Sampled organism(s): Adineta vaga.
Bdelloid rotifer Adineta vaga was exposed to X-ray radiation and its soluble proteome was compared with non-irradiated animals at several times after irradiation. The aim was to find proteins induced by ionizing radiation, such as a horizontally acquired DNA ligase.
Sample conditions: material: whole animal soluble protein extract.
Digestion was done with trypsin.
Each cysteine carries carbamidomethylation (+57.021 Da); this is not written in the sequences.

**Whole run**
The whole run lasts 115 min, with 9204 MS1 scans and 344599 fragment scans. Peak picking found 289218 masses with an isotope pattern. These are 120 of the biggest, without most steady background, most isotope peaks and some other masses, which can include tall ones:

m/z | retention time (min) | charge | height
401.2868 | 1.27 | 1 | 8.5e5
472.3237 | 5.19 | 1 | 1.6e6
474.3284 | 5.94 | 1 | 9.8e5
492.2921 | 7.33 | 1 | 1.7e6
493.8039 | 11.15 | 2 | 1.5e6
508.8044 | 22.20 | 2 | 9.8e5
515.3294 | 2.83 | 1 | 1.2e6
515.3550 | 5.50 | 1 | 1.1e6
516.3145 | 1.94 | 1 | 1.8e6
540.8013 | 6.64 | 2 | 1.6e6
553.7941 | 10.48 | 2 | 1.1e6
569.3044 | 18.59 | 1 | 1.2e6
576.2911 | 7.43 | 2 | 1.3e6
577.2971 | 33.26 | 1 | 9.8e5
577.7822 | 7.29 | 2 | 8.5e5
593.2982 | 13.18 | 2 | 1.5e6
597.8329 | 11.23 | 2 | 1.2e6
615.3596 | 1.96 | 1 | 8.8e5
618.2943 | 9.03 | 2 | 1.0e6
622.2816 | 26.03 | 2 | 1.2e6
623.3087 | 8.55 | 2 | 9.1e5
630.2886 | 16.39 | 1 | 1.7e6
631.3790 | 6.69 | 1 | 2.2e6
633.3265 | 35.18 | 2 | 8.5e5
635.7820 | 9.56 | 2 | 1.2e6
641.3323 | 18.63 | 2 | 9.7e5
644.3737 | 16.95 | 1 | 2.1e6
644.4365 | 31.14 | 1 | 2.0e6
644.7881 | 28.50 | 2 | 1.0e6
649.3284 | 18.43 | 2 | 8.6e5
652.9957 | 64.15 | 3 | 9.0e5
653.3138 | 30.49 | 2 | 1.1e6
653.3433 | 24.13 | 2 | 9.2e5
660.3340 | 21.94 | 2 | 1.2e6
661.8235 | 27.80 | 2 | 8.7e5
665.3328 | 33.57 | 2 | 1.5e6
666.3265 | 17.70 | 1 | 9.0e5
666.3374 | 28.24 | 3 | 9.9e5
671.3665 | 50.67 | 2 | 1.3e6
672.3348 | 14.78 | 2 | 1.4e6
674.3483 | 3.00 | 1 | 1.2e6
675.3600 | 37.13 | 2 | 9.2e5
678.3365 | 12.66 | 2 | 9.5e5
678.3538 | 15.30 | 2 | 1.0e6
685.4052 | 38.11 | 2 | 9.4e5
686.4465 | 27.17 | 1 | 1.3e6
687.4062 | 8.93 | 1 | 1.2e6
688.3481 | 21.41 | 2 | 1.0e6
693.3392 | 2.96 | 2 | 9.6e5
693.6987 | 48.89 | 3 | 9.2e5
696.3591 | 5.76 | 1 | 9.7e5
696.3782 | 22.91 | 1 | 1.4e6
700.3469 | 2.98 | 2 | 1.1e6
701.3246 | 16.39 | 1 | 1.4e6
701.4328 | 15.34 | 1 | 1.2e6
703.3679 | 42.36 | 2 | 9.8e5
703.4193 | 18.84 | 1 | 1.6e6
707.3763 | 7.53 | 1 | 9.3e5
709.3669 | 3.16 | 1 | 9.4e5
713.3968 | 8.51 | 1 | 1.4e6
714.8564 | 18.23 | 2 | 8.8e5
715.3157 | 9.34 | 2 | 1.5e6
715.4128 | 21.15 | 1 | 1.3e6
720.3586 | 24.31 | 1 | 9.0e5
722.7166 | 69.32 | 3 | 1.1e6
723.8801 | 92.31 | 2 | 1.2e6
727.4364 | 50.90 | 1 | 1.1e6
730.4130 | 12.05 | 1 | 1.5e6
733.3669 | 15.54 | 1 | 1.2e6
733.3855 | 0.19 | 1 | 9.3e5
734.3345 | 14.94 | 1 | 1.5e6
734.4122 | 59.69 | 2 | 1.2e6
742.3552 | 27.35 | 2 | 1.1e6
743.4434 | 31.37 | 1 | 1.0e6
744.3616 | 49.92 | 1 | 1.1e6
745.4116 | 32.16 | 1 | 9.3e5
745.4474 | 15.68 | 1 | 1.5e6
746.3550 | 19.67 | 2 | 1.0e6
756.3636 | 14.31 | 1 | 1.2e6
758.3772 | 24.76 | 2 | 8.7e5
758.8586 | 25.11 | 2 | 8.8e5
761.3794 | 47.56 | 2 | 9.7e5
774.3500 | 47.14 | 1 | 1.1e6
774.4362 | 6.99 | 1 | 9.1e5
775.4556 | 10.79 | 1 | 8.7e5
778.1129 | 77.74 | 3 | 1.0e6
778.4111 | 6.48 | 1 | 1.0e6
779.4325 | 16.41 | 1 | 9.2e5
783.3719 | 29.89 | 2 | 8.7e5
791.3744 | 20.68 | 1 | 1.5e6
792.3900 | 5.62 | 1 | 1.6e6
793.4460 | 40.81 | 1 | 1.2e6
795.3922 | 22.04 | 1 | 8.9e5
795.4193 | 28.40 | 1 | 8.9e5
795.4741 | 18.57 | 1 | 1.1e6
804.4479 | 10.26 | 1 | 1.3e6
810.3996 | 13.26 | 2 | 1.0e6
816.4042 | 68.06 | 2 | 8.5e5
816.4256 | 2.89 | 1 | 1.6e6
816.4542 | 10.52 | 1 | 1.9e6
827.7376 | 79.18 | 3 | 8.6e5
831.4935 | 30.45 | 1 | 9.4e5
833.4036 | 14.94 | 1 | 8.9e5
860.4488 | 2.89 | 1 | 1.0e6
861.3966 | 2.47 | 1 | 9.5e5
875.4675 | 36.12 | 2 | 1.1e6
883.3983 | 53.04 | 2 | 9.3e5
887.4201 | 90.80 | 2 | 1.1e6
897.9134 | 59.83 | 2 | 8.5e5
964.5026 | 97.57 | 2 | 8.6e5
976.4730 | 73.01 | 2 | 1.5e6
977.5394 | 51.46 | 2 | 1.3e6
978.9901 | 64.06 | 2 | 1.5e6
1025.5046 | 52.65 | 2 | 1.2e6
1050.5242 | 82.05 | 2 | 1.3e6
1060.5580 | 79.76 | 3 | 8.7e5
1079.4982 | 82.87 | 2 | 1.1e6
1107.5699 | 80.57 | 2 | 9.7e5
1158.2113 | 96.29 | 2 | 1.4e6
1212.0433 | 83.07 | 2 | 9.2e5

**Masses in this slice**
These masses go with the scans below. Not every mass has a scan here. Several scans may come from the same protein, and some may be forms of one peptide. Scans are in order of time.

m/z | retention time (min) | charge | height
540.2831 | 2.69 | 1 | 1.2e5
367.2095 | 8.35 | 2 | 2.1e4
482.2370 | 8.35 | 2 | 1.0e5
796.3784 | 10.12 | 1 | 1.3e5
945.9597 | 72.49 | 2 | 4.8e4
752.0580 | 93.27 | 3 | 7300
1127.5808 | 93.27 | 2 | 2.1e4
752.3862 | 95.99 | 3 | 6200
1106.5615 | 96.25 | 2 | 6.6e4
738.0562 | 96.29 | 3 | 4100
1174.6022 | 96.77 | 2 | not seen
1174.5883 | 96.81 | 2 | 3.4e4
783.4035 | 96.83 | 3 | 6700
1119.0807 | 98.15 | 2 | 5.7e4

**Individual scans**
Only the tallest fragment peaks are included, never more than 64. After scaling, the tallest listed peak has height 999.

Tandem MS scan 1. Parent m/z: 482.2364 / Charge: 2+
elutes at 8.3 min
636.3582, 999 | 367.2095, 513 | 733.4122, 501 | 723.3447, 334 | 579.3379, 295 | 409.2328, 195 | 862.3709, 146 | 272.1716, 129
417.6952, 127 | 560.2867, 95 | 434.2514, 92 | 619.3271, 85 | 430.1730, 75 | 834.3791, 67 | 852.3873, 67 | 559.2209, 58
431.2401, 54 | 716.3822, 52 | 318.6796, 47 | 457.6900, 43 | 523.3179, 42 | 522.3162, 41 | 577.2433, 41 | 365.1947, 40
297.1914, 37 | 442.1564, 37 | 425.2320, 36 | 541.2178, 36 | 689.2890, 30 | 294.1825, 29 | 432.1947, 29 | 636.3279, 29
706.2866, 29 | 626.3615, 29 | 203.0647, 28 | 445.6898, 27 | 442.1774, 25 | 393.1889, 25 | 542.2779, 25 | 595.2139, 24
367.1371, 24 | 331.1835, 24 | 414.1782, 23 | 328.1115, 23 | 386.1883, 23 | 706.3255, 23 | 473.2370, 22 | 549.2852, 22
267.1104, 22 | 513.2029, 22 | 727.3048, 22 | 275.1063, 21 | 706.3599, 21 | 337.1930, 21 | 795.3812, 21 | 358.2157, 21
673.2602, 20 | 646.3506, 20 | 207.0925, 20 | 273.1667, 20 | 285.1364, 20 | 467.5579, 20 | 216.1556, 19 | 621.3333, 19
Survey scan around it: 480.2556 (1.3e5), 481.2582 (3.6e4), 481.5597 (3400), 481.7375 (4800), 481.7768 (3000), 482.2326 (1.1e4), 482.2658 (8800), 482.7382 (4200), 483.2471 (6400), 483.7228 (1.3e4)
Best match: DDPGGIHPR (confidence 99%)
Source protein: Sialate O-acetylesterase domain-containing protein (EDS130_LOCUS38326, A0A815NGJ9, Adineta ricciae)
Peak assignments: 636.3582: y6, 367.2095: y7 2+, 733.4122: y7, 579.3379: y5, 409.2328: y3, 272.1716: y2, 619.3271: y6-NH3, 716.3822: y7-NH3, 318.6796: y6 2+, 522.3162: y4, 365.1947: internal GGIH, 442.1564: b5, 203.0647: a2, 328.1115: b3, 473.2370: prec-H2O 2+

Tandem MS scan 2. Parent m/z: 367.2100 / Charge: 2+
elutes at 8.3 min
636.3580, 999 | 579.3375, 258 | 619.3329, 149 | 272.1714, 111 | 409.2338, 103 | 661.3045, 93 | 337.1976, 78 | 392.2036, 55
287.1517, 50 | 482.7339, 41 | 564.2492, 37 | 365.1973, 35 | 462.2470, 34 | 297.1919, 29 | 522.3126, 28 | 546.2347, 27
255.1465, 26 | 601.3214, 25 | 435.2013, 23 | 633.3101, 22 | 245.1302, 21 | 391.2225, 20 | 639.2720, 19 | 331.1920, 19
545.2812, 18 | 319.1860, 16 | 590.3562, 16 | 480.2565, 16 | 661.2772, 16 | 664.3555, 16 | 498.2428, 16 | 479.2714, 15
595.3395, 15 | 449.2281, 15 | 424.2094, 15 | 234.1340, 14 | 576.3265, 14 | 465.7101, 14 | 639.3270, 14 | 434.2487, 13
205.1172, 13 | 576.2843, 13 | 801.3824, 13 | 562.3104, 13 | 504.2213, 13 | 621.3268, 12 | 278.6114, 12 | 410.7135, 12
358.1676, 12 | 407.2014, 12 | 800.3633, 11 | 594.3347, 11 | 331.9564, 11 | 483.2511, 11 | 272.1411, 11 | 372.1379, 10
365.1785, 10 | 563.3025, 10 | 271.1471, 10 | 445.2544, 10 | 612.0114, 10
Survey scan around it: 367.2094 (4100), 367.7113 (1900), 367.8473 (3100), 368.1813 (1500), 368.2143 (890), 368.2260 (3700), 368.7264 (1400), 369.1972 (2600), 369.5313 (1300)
Against scan 1, the neutral mass is about 230.05 Da lighter. The two peak together, so the shorter may have broken off the longer in the ion source. The peaks in common include scan 1's y2, y3, y4, y5 and y6.
Best match: PGGIHPR (confidence 99%)
Source protein: Sialate O-acetylesterase domain-containing protein (EDS130_LOCUS38326, A0A815NGJ9, Adineta ricciae)
Peak assignments: 636.3580: y6, 579.3375: y5, 619.3329: y6-NH3, 272.1714: y2, 409.2338: y3, 392.2036: y3-NH3, 462.2470: b5, 522.3126: y4, 255.1465: y2-NH3, 391.2225: y3-H2O, 434.2487: a5, 562.3104: y5-NH3, 271.1471: b6-H2O 2+

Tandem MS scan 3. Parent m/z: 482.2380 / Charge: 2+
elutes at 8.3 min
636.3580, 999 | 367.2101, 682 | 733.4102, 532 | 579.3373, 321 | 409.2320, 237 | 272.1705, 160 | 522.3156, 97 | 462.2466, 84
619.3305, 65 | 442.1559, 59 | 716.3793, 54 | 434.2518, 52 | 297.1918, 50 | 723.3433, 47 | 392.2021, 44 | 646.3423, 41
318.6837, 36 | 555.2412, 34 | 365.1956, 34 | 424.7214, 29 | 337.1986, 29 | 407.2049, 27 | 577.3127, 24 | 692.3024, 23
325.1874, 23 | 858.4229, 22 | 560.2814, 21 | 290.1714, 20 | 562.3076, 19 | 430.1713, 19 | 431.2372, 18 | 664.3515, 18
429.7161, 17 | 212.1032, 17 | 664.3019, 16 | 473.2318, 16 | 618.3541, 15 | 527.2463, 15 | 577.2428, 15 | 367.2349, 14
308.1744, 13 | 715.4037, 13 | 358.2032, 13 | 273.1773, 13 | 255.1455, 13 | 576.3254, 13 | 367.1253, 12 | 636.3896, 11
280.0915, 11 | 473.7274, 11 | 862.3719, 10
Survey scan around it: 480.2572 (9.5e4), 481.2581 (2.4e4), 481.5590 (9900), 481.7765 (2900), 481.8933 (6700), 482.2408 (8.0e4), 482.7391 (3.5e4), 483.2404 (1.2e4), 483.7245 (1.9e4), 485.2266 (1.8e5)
The same precursor as scan 1 and at about the same time. Recurring here: that scan's y2, y3, y4, y5, y6, y6 2+, y7 and y7 2+.
Best match: DDPGGIHPR (confidence 99%)
Source protein: Sialate O-acetylesterase domain-containing protein (EDS130_LOCUS38326, A0A815NGJ9, Adineta ricciae)
Peak assignments: 636.3580: y6, 367.2101: y7 2+, 733.4102: y7, 579.3373: y5, 409.2320: y3, 272.1705: y2, 522.3156: y4, 462.2466: internal PGGIH, 619.3305: y6-NH3, 442.1559: b5, 716.3793: y7-NH3, 392.2021: y3-NH3, 318.6837: y6 2+, 555.2412: b6, 365.1956: internal GGIH, 424.7214: y8 2+, 692.3024: b7, 325.1874: internal PGGI, 290.1714: y5 2+, 562.3076: y5-NH3, 212.1032: internal PGG, 664.3019: a7, 473.2318: prec-H2O 2+, 527.2463: a6, 308.1744: internal GIH, 255.1455: y2-NH3, 367.1253: b4-H2O, 473.7274: prec-NH3 2+

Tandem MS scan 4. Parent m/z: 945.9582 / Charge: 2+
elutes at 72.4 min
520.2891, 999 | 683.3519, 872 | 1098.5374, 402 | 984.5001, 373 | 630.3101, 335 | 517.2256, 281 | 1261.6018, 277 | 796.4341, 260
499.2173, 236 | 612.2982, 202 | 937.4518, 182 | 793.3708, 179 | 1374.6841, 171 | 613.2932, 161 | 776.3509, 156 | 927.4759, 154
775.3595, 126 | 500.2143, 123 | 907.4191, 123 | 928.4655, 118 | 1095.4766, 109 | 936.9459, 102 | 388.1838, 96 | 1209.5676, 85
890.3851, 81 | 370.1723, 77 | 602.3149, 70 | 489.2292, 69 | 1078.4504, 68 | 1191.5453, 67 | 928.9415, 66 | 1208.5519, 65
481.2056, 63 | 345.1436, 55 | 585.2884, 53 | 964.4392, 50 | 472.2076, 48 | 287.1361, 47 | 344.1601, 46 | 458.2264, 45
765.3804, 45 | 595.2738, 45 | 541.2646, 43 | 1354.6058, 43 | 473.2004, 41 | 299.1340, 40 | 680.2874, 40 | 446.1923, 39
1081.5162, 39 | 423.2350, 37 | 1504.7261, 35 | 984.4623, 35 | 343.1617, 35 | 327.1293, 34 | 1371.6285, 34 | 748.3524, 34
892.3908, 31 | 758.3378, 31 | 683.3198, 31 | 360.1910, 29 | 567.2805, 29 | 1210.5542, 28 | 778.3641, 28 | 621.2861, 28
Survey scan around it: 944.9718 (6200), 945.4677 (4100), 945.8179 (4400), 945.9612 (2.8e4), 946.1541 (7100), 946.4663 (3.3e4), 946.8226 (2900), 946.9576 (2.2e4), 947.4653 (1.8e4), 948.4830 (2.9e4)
Best match: ATNTELYNGMIYPFTR (confidence 99%)
Source protein: Sialate O-acetylesterase domain-containing protein (EDS130_LOCUS38326, A0A815NGJ9, Adineta ricciae)
Peak assignments: 520.2891: y4, 683.3519: y5, 1098.5374: y9, 984.5001: y8, 630.3101: b6, 517.2256: b5, 1261.6018: y10, 796.4341: y6, 499.2173: b5-H2O, 612.2982: b6-H2O, 937.4518: prec-NH3 2+, 793.3708: b7, 1374.6841: y11, 776.3509: b7-NH3, 927.4759: y7, 775.3595: b7-H2O, 907.4191: b8, 1095.4766: b10, 936.9459: prec-H2O 2+, 388.1838: b4, 890.3851: b8-NH3, 370.1723: b4-H2O, 602.3149: a6, 489.2292: a5, 1078.4504: b10-NH3, 1191.5453: b11-NH3, 1208.5519: b11, 345.1436: internal NTE, 964.4392: b9, 287.1361: b3, 458.2264: internal NTEL, 765.3804: a7, 541.2646: y9-NH3 2+, 1354.6058: b12-NH3, 1081.5162: y9-NH3, 423.2350: y3, 327.1293: internal NTE-H2O, 1371.6285: b12, 360.1910: a4

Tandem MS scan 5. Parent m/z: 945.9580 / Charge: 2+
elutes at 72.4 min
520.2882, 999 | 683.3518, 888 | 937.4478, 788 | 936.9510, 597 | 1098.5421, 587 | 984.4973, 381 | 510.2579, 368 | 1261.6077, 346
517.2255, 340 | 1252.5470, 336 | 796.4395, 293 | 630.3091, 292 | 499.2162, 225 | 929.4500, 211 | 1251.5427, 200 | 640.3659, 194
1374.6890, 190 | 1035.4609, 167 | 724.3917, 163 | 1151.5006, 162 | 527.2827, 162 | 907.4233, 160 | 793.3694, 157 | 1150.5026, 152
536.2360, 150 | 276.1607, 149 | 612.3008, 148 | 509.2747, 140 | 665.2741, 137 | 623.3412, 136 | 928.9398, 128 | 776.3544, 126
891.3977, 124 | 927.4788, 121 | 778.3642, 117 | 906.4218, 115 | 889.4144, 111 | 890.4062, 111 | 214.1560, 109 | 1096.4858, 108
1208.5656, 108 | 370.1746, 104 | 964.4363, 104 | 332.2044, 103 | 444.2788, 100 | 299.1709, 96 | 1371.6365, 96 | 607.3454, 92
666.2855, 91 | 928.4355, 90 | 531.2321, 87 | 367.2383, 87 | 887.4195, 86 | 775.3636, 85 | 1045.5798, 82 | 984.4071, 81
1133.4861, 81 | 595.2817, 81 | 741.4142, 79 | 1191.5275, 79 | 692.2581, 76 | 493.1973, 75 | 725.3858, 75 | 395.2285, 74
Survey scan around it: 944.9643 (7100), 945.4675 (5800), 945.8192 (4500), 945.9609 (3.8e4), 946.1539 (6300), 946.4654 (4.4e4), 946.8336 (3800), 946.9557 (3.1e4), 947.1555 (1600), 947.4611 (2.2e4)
Same precursor as scan 4 and at about the same time. Recurring here: that scan's y4, y5, y6, y7, y8, y9, y10 and y11.
Best match: ATNTELYNGMIYPFTR (confidence 99%)
Source protein: Sialate O-acetylesterase domain-containing protein (EDS130_LOCUS38326, A0A815NGJ9, Adineta ricciae)
Peak assignments: 520.2882: y4, 683.3518: y5, 937.4478: prec-NH3 2+, 936.9510: prec-H2O 2+, 1098.5421: y9, 984.4973: y8, 1261.6077: y10, 517.2255: b5, 796.4395: y6, 630.3091: b6, 499.2162: b5-H2O, 1374.6890: y11, 907.4233: b8, 793.3694: b7, 612.3008: b6-H2O, 776.3544: b7-NH3, 927.4788: y7, 889.4144: b8-H2O, 1208.5656: b11, 370.1746: b4-H2O, 964.4363: b9, 1371.6365: b12, 775.3636: b7-H2O, 1191.5275: b11-NH3

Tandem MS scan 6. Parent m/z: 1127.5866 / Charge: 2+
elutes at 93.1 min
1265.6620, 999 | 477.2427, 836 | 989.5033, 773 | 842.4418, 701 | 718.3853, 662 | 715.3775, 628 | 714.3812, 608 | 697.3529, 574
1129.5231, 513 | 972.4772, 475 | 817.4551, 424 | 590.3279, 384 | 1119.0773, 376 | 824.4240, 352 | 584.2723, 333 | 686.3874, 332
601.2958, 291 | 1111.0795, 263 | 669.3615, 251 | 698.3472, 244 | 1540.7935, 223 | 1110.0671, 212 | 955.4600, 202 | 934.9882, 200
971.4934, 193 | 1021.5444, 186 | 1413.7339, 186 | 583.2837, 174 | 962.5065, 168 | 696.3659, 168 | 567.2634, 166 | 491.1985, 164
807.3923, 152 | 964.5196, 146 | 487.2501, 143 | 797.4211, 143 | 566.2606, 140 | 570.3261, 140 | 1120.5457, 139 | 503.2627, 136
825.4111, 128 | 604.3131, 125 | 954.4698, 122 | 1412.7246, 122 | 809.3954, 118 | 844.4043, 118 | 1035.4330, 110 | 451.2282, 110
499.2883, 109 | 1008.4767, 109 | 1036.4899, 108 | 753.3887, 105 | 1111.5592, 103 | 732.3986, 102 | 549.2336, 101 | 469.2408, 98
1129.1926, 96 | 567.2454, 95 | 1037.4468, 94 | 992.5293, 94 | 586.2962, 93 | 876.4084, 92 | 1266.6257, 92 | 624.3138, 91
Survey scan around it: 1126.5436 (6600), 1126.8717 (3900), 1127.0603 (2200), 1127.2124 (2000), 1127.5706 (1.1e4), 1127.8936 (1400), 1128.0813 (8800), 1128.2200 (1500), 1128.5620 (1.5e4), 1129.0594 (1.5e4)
Best match: TNGITNLQFPFGFVQLSTNR (confidence 99%)
Source protein: Sialate O-acetylesterase domain-containing protein (EDS130_LOCUS38326, A0A815NGJ9, Adineta ricciae)
Peak assignments: 1265.6620: y11, 477.2427: y4, 989.5033: b9, 842.4418: b8, 718.3853: y6, 714.3812: b7, 697.3529: b7-NH3, 972.4772: b9-NH3, 817.4551: y7, 590.3279: y5, 1119.0773: prec-NH3 2+, 824.4240: b8-H2O, 584.2723: b6-NH3, 686.3874: a7, 601.2958: b6, 1540.7935: y13, 934.9882: y16 2+, 971.4934: b9-H2O, 1021.5444: y9, 1413.7339: y12 13C, 583.2837: b6-H2O, 696.3659: b7-H2O, 964.5196: y8, 487.2501: b5, 503.2627: internal NLQF, 825.4111: b8-NH3, 1412.7246: y12, 469.2408: b5-H2O

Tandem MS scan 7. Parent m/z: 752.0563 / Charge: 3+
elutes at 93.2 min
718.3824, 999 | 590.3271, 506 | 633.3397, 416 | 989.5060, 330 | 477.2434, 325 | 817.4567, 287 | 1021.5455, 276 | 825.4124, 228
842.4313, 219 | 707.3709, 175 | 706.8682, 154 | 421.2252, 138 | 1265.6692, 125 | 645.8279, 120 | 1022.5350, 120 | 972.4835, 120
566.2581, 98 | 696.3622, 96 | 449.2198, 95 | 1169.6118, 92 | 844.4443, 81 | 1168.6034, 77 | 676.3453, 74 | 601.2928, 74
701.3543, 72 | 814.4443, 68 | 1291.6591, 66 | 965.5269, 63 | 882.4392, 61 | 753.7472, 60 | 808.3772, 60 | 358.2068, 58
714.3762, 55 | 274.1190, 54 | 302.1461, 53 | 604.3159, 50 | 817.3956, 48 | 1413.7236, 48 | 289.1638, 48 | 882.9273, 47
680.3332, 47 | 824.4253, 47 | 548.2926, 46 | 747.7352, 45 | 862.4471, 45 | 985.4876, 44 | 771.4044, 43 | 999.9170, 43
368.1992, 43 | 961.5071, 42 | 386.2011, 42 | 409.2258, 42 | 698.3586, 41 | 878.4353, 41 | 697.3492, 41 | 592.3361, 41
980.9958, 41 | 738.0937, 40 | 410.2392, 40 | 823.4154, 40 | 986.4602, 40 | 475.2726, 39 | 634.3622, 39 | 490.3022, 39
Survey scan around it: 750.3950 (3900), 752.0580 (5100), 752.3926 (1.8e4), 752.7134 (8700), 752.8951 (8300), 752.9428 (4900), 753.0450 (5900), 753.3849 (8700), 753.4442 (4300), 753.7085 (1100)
Same neutral mass as scan 6, in a different charge state and at about the same time. Shared peaks include that scan's b8, b9, y4, y5, y6, y7, y9 and y11.
Best match: TNGITNLQFPFGFVQLSTNR (confidence 99%)
Source protein: Sialate O-acetylesterase domain-containing protein (EDS130_LOCUS38326, A0A815NGJ9, Adineta ricciae)
Peak assignments: 718.3824: y6, 590.3271: y5, 633.3397: y11 2+, 989.5060: b9, 477.2434: y4, 817.4567: y7, 1021.5455: y9, 825.4124: b8-NH3, 842.4313: b8, 707.3709: y12 2+ 13C, 706.8682: y12 2+, 1265.6692: y11, 972.4835: b9-NH3, 696.3622: b7-H2O, 449.2198: internal FPFG, 1169.6118: y10 13C, 1168.6034: y10, 676.3453: internal PFGFVQ, 601.2928: b6, 701.3543: y6-NH3, 814.4443: a8, 358.2068: a4, 714.3762: b7, 289.1638: y2, 824.4253: b8-H2O, 368.1992: b4-H2O, 961.5071: a9, 386.2011: b4, 409.2258: y7 2+, 698.3586: y12-NH3 2+, 697.3492: b7-NH3

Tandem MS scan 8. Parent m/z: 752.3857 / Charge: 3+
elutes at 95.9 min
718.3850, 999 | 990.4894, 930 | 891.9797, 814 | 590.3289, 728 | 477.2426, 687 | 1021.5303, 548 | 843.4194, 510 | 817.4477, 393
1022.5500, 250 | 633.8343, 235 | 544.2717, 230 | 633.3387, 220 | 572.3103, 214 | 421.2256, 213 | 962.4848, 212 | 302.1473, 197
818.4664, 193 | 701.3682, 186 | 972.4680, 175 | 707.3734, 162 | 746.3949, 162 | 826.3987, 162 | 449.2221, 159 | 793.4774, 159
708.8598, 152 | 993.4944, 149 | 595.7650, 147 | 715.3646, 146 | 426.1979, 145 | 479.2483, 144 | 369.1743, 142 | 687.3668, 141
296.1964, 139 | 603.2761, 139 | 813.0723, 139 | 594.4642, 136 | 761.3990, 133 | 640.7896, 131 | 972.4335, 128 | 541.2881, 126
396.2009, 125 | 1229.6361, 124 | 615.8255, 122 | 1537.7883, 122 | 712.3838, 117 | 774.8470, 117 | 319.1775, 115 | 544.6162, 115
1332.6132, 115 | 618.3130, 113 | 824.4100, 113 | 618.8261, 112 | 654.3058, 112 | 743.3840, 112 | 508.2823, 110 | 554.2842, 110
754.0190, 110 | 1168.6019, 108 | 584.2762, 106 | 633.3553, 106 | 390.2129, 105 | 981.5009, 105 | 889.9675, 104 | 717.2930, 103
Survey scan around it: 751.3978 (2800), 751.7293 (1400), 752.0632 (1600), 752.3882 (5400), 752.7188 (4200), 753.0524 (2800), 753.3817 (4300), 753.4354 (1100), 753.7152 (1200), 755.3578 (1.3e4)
Against scan 6, the neutral mass is about 0.98 Da heavier. Recurring here: scan 6's y4, y5, y6, y7 and y9. Moved by the same mass: that scan's b7 to 715.3646, b8 to 843.4194, b9 to 990.4894.
Best match: TN[+0.9840]GITNLQFPFGFVQLSTNR (confidence 90%); TNGITN[+0.9840]LQFPFGFVQLSTNR (confidence 5%)
Source protein: Sialate O-acetylesterase domain-containing protein (EDS130_LOCUS38326, A0A815NGJ9, Adineta ricciae)
Peak assignments (best match): 718.3850: y6, 990.4894: b9, 590.3289: y5, 477.2426: y4, 1021.5303: y9, 843.4194: b8, 817.4477: y7, 633.3387: y11 2+, 572.3103: y5-H2O, 701.3682: y6-NH3, 972.4680: b9-H2O, 746.3949: prec-H2O 3+, 826.3987: b8-NH3, 449.2221: internal FPFG, 715.3646: b7, 369.1743: b4-H2O, 687.3668: a7, 1537.7883: b14, 1168.6019: y10, 584.2762: b6-H2O, 390.2129: y3

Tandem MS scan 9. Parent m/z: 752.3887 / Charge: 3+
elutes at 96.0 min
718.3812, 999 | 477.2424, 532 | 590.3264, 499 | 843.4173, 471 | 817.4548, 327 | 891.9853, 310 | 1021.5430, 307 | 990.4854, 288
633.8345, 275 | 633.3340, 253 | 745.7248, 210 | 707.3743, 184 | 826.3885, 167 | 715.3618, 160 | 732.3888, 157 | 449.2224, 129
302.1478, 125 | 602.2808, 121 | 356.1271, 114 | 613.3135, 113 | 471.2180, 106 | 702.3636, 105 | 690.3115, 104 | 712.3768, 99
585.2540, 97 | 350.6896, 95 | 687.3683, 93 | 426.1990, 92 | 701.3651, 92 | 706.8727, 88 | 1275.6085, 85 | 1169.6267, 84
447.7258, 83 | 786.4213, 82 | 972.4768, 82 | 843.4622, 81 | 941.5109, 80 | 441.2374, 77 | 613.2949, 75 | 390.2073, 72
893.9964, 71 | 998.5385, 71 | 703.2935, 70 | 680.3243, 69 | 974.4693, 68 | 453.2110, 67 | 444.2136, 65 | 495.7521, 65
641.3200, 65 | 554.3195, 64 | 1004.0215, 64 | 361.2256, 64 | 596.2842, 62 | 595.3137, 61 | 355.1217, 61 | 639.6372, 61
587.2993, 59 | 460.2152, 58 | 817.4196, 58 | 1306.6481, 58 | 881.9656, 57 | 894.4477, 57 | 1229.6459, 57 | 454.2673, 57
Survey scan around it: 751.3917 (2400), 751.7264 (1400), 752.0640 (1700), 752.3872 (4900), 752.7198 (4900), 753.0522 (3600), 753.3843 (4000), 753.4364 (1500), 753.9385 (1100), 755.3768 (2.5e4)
Same precursor as scan 8 and at about the same time. The peaks in common include scan 8's b9, y3, y4, y5, y6, y7, y9 and y11 2+.
Best match: TN[+0.9840]GITNLQFPFGFVQLSTNR (confidence 85%); TNGITN[+0.9840]LQFPFGFVQLSTNR (confidence 10%)
Source protein: Sialate O-acetylesterase domain-containing protein (EDS130_LOCUS38326, A0A815NGJ9, Adineta ricciae)
Peak assignments (best match): 718.3812: y6, 477.2424: y4, 590.3264: y5, 843.4173: b8, 817.4548: y7, 1021.5430: y9, 990.4854: b9, 633.8345: y11 2+ 13C, 633.3340: y11 2+, 826.3885: b8-NH3, 715.3618: b7, 302.1478: internal PFG, 602.2808: b6, 471.2180: b5-NH3, 585.2540: b6-NH3, 350.6896: y6-H2O 2+, 687.3683: a7, 701.3651: y6-NH3, 706.8727: y12 2+, 972.4768: b9-H2O, 390.2073: y3, 460.2152: y4-NH3

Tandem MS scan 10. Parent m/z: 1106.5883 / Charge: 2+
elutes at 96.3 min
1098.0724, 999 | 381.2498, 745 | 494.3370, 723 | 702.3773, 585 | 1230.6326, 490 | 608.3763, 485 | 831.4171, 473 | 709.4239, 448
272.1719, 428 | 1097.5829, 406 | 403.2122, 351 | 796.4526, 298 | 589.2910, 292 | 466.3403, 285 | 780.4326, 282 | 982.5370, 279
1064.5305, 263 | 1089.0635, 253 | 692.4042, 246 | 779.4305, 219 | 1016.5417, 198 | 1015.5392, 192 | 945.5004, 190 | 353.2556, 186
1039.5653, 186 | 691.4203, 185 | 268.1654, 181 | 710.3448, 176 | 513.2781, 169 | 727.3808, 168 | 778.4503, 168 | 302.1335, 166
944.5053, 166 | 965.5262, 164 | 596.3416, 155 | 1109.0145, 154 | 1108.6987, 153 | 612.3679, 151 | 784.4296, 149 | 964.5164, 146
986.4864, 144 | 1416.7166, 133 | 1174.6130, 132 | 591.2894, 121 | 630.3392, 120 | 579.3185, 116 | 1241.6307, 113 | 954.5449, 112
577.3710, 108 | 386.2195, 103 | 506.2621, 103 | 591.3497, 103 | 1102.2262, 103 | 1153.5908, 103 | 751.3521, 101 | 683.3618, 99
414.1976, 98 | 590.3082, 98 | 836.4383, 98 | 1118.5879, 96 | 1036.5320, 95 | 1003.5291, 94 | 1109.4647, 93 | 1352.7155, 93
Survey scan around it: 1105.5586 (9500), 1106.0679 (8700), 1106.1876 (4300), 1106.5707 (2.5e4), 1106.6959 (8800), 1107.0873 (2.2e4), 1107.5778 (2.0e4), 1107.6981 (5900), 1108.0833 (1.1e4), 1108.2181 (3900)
Best match: PIGLINTSWGGTAIELWMPR (confidence 99%)
Source protein: Sialate O-acetylesterase domain-containing protein (EDS130_LOCUS38326, A0A815NGJ9, Adineta ricciae)
Peak assignments: 1098.0724: prec-NH3 2+, 381.2498: b4, 494.3370: b5, 702.3773: y5, 1230.6326: y11, 608.3763: b6, 831.4171: y6, 709.4239: b7, 272.1719: y2, 1097.5829: prec-H2O 2+, 403.2122: y3, 796.4526: b8, 589.2910: y4, 466.3403: a5, 982.5370: b9, 692.4042: b7-NH3, 779.4305: b8-NH3, 1016.5417: y8 13C, 1015.5392: y8, 945.5004: y7 13C, 353.2556: a4, 1039.5653: b10, 691.4203: b7-H2O, 268.1654: b3, 778.4503: b8-H2O, 944.5053: y7, 965.5262: b9-H2O 13C, 964.5164: b9-H2O, 1416.7166: y12, 954.5449: a9, 591.3497: b6-NH3

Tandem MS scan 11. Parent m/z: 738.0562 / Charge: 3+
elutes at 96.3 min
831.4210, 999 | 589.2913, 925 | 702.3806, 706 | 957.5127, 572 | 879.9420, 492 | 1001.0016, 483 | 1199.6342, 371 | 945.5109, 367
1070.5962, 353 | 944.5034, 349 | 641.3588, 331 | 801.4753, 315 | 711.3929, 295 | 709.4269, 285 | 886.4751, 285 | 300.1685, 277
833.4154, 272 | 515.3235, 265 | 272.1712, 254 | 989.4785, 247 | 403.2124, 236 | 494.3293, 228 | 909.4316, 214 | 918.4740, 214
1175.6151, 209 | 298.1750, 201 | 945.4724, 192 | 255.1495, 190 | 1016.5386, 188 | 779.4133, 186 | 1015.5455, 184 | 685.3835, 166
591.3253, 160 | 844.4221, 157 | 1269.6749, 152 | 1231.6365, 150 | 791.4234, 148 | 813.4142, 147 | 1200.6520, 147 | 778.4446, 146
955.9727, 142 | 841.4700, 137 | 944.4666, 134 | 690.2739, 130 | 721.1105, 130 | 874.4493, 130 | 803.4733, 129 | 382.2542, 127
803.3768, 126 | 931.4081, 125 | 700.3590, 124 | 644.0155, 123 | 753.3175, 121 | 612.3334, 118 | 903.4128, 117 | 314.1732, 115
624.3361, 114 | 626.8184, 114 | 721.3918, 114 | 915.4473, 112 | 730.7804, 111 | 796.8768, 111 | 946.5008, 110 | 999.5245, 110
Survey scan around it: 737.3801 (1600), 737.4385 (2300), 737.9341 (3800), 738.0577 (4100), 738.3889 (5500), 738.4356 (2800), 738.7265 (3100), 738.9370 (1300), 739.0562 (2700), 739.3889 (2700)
Same neutral mass as scan 10, in a different charge state and at about the same time. Shared peaks include that scan's b7, y2, y3, y4, y5, y6, y7 and y8.
Best match: PIGLINTSWGGTAIELWMPR (confidence 90%)
Source protein: Sialate O-acetylesterase domain-containing protein (EDS130_LOCUS38326, A0A815NGJ9, Adineta ricciae)
Peak assignments: 831.4210: y6, 589.2913: y4, 702.3806: y5, 945.5109: y7 13C, 944.5034: y7, 709.4269: b7, 272.1712: y2, 403.2124: y3, 494.3293: b5, 255.1495: y2-NH3, 1015.5455: y8, 813.4142: y6-H2O, 778.4446: b8-H2O, 314.1732: internal AIE

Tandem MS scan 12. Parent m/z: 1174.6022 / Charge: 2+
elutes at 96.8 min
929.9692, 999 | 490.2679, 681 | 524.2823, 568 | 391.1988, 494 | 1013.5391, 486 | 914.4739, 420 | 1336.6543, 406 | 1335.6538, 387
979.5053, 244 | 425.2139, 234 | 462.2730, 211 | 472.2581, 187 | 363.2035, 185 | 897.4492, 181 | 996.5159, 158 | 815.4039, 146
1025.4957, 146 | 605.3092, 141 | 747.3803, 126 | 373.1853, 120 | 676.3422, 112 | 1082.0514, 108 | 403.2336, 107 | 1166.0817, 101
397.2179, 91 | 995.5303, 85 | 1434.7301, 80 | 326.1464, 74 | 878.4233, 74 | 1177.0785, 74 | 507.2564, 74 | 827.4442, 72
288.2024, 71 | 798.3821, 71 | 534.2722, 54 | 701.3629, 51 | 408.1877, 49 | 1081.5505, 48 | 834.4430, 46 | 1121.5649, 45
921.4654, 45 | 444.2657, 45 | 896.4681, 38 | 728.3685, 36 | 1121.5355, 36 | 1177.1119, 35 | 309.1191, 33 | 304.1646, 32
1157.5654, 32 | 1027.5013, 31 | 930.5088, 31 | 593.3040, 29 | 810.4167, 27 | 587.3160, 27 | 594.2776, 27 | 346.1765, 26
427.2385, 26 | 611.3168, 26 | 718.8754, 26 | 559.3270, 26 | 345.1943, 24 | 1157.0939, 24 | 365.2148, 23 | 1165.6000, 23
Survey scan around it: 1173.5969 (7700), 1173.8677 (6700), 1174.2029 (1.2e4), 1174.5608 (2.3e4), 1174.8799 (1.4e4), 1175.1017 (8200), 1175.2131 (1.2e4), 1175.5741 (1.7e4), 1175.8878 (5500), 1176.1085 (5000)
Best match: GIGYVPNNVVPNVFMAAAMDLR (confidence 99%)
Source protein: Sialate O-acetylesterase domain-containing protein (EDS130_LOCUS38326, A0A815NGJ9, Adineta ricciae)
Peak assignments: 929.9692: y17 2+, 490.2679: b5, 524.2823: internal PNNVV, 391.1988: b4, 1013.5391: b10, 914.4739: b9, 1336.6543: y12 13C, 1335.6538: y12, 979.5053: y18 2+, 425.2139: internal VPNN, 462.2730: a5, 472.2581: b5-H2O, 363.2035: a4, 897.4492: b9-NH3, 996.5159: b10-NH3, 815.4039: b8, 1025.4957: y9, 605.3092: y5, 747.3803: y7, 373.1853: b4-H2O, 676.3422: y6, 403.2336: y3, 1166.0817: prec-NH3 2+, 995.5303: b10-H2O, 1434.7301: y13, 326.1464: internal PNN, 878.4233: y8, 288.2024: y2, 798.3821: b8-NH3, 534.2722: y4, 701.3629: b7, 921.4654: y17-NH3 2+, 896.4681: b9-H2O, 587.3160: b6, 559.3270: a6, 1165.6000: prec-H2O 2+

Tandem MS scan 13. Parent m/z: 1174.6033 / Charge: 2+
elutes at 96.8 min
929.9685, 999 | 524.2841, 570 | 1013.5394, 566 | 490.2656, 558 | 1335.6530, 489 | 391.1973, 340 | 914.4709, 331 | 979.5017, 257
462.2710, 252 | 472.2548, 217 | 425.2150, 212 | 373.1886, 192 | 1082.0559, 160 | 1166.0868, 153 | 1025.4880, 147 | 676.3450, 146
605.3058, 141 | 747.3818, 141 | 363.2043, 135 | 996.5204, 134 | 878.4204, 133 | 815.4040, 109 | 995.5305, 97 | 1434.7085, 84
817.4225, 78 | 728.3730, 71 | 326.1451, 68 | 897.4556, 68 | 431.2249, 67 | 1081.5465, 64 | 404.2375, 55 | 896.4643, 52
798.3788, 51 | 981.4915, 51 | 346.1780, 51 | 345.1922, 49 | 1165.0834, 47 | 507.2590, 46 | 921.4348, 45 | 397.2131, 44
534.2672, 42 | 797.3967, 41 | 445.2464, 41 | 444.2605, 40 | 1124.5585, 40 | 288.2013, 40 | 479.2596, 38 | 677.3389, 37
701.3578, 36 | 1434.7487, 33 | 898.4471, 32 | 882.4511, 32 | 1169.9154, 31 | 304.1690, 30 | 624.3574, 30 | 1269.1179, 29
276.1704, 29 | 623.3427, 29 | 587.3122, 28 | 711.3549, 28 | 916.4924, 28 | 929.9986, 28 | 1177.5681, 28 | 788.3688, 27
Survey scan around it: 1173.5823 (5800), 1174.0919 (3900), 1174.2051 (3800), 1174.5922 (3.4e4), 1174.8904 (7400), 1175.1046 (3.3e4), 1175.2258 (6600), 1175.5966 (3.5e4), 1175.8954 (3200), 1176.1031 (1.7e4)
The same precursor as scan 12 and at about the same time. Recurring here: scan 12's y6, y7, y8, y9, y12, y13, y17 2+ and y18 2+.
Best match: GIGYVPNNVVPNVFMAAAMDLR (confidence 99%)
Source protein: Sialate O-acetylesterase domain-containing protein (EDS130_LOCUS38326, A0A815NGJ9, Adineta ricciae)
Peak assignments: 929.9685: y17 2+, 524.2841: internal PNNVV, 1013.5394: b10, 490.2656: b5, 1335.6530: y12, 391.1973: b4, 914.4709: b9, 979.5017: y18 2+, 462.2710: a5, 472.2548: b5-H2O, 425.2150: internal VPNN, 373.1886: b4-H2O, 1166.0868: prec-NH3 2+, 1025.4880: y9, 676.3450: y6, 605.3058: y5, 747.3818: y7, 363.2043: a4, 996.5204: b10-NH3, 878.4204: y8, 815.4040: b8, 995.5305: b10-H2O, 1434.7085: y13, 326.1451: internal PNN, 896.4643: b9-H2O, 798.3788: b8-NH3, 534.2672: y4, 797.3967: b8-H2O, 1124.5585: y10, 288.2013: y2, 701.3578: b7, 587.3122: b6

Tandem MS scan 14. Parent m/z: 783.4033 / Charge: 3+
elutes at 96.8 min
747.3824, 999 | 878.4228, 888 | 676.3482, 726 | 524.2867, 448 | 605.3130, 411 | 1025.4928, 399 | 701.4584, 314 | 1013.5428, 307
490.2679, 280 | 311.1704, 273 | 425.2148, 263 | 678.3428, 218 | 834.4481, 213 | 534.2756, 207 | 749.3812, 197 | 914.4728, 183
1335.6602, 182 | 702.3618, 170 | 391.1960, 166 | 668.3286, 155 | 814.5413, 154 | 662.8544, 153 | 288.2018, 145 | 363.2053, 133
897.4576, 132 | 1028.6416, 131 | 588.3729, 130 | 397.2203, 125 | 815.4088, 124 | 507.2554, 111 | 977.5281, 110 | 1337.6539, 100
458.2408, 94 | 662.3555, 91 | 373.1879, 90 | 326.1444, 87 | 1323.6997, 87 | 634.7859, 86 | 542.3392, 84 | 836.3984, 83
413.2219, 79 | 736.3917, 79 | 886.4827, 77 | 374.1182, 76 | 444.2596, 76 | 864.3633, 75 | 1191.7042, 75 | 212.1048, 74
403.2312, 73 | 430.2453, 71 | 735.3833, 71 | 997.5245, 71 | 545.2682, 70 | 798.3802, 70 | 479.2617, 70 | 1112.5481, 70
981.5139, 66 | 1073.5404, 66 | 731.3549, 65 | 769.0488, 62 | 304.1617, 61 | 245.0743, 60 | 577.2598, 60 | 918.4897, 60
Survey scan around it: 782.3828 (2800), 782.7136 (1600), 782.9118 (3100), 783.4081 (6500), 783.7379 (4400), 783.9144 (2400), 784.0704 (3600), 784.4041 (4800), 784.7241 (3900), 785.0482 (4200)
The same neutral mass as scan 12, in a different charge state and at about the same time. Recurring here: that scan's y3, y4, y5, y6, y7, y8, y9 and y12.
Best match: GIGYVPNNVVPNVFMAAAMDLR (confidence 99%)
Source protein: Sialate O-acetylesterase domain-containing protein (EDS130_LOCUS38326, A0A815NGJ9, Adineta ricciae)
Peak assignments: 747.3824: y7, 878.4228: y8, 676.3482: y6, 524.2867: internal PNNVV, 605.3130: y5, 1025.4928: y9, 1013.5428: b10, 490.2679: b5, 311.1704: internal VPN, 425.2148: internal VPNN, 534.2756: y4, 914.4728: b9, 1335.6602: y12, 391.1960: b4, 668.3286: y12 2+, 288.2018: y2, 363.2053: a4, 897.4576: b9-NH3, 815.4088: b8, 458.2408: internal PNVF, 373.1879: b4-H2O, 326.1444: internal PNN, 1323.6997: b13, 886.4827: a9, 212.1048: internal PN, 403.2312: y3, 798.3802: b8-NH3

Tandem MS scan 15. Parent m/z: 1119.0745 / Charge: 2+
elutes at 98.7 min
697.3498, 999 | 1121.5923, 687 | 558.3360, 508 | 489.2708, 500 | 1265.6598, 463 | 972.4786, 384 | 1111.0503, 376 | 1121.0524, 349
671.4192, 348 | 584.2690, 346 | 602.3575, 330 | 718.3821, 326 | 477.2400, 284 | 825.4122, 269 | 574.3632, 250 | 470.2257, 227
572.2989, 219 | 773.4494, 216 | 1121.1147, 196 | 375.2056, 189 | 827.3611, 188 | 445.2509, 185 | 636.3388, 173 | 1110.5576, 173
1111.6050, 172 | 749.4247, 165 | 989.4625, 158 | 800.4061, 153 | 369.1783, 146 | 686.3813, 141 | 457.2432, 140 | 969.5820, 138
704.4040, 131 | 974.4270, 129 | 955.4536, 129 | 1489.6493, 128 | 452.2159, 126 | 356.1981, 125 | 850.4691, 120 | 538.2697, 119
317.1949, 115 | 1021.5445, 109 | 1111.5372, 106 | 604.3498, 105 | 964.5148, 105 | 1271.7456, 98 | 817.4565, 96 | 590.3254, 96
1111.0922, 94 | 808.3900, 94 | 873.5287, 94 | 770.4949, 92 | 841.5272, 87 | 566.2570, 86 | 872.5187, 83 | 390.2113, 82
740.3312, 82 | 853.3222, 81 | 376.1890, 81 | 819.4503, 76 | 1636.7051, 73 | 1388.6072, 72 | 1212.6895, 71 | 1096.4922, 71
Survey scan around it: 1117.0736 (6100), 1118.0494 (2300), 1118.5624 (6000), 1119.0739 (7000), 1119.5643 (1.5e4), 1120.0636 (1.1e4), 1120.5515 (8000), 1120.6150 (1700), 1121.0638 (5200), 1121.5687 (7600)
Compared with scan 7, the neutral mass is about 17.01 Da lighter. Recurring here: that scan's y4, y5, y6, y7, y9 and y11. Shifted by that mass: scan 7's b4 to 369.1783, b6 to 584.2690, b7 to 697.3498, b8 to 825.4122, b9 to 972.4786.
Best match: TN[-17.0265]GITNLQFPFGFVQLSTNR (confidence 70%)
Source protein: Sialate O-acetylesterase domain-containing protein (EDS130_LOCUS38326, A0A815NGJ9, Adineta ricciae), if the peptide is right
Peak assignments: 697.3498: b7, 1265.6598: y11, 972.4786: b9, 1111.0503: prec-NH3 2+ 13C, 584.2690: b6, 718.3821: y6, 477.2400: y4, 825.4122: b8, 470.2257: b5, 375.2056: internal FVQ, 1110.5576: prec-NH3 2+, 369.1783: b4, 457.2432: internal TNLQ, 955.4536: b9-NH3, 452.2159: b5-H2O, 1021.5445: y9, 964.5148: y8, 817.4565: y7, 590.3254: y5, 808.3900: b8-NH3, 566.2570: b6-H2O, 390.2113: y3

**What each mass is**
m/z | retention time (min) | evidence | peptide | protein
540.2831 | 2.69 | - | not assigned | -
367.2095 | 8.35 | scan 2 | PGGIHPR | Sialate O-acetylesterase domain-containing protein (A0A815NGJ9)
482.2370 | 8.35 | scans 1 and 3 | DDPGGIHPR | Sialate O-acetylesterase domain-containing protein (A0A815NGJ9)
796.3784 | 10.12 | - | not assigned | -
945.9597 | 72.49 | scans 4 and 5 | ATNTELYNGMIYPFTR | Sialate O-acetylesterase domain-containing protein (A0A815NGJ9)
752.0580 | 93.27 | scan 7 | TNGITNLQFPFGFVQLSTNR | Sialate O-acetylesterase domain-containing protein (A0A815NGJ9)
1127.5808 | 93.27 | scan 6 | TNGITNLQFPFGFVQLSTNR | Sialate O-acetylesterase domain-containing protein (A0A815NGJ9)
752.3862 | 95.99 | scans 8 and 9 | TN[+0.9840]GITNLQFPFGFVQLSTNR (site uncertain) | Sialate O-acetylesterase domain-containing protein (A0A815NGJ9)
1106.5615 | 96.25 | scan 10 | PIGLINTSWGGTAIELWMPR | Sialate O-acetylesterase domain-containing protein (A0A815NGJ9)
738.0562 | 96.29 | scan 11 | PIGLINTSWGGTAIELWMPR | Sialate O-acetylesterase domain-containing protein (A0A815NGJ9)
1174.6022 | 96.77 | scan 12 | GIGYVPNNVVPNVFMAAAMDLR | Sialate O-acetylesterase domain-containing protein (A0A815NGJ9)
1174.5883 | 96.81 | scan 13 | GIGYVPNNVVPNVFMAAAMDLR | Sialate O-acetylesterase domain-containing protein (A0A815NGJ9)
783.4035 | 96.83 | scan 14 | GIGYVPNNVVPNVFMAAAMDLR | Sialate O-acetylesterase domain-containing protein (A0A815NGJ9)
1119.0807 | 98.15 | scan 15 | TN[-17.0265]GITNLQFPFGFVQLSTNR (uncertain) | Sialate O-acetylesterase domain-containing protein (A0A815NGJ9), if the peptide is right

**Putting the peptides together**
- Scans 1, 2, 3, 4, 5, 6, 7, 8, 9, 10, 11, 12, 13 and 14: 6 peptides of Sialate O-acetylesterase domain-containing protein (EDS130_LOCUS38326, A0A815NGJ9, Adineta ricciae). These scans cover residues 205-224, 253-268, 309-328 and 347-377 of its 514 residues. Scan 15 may belong here too.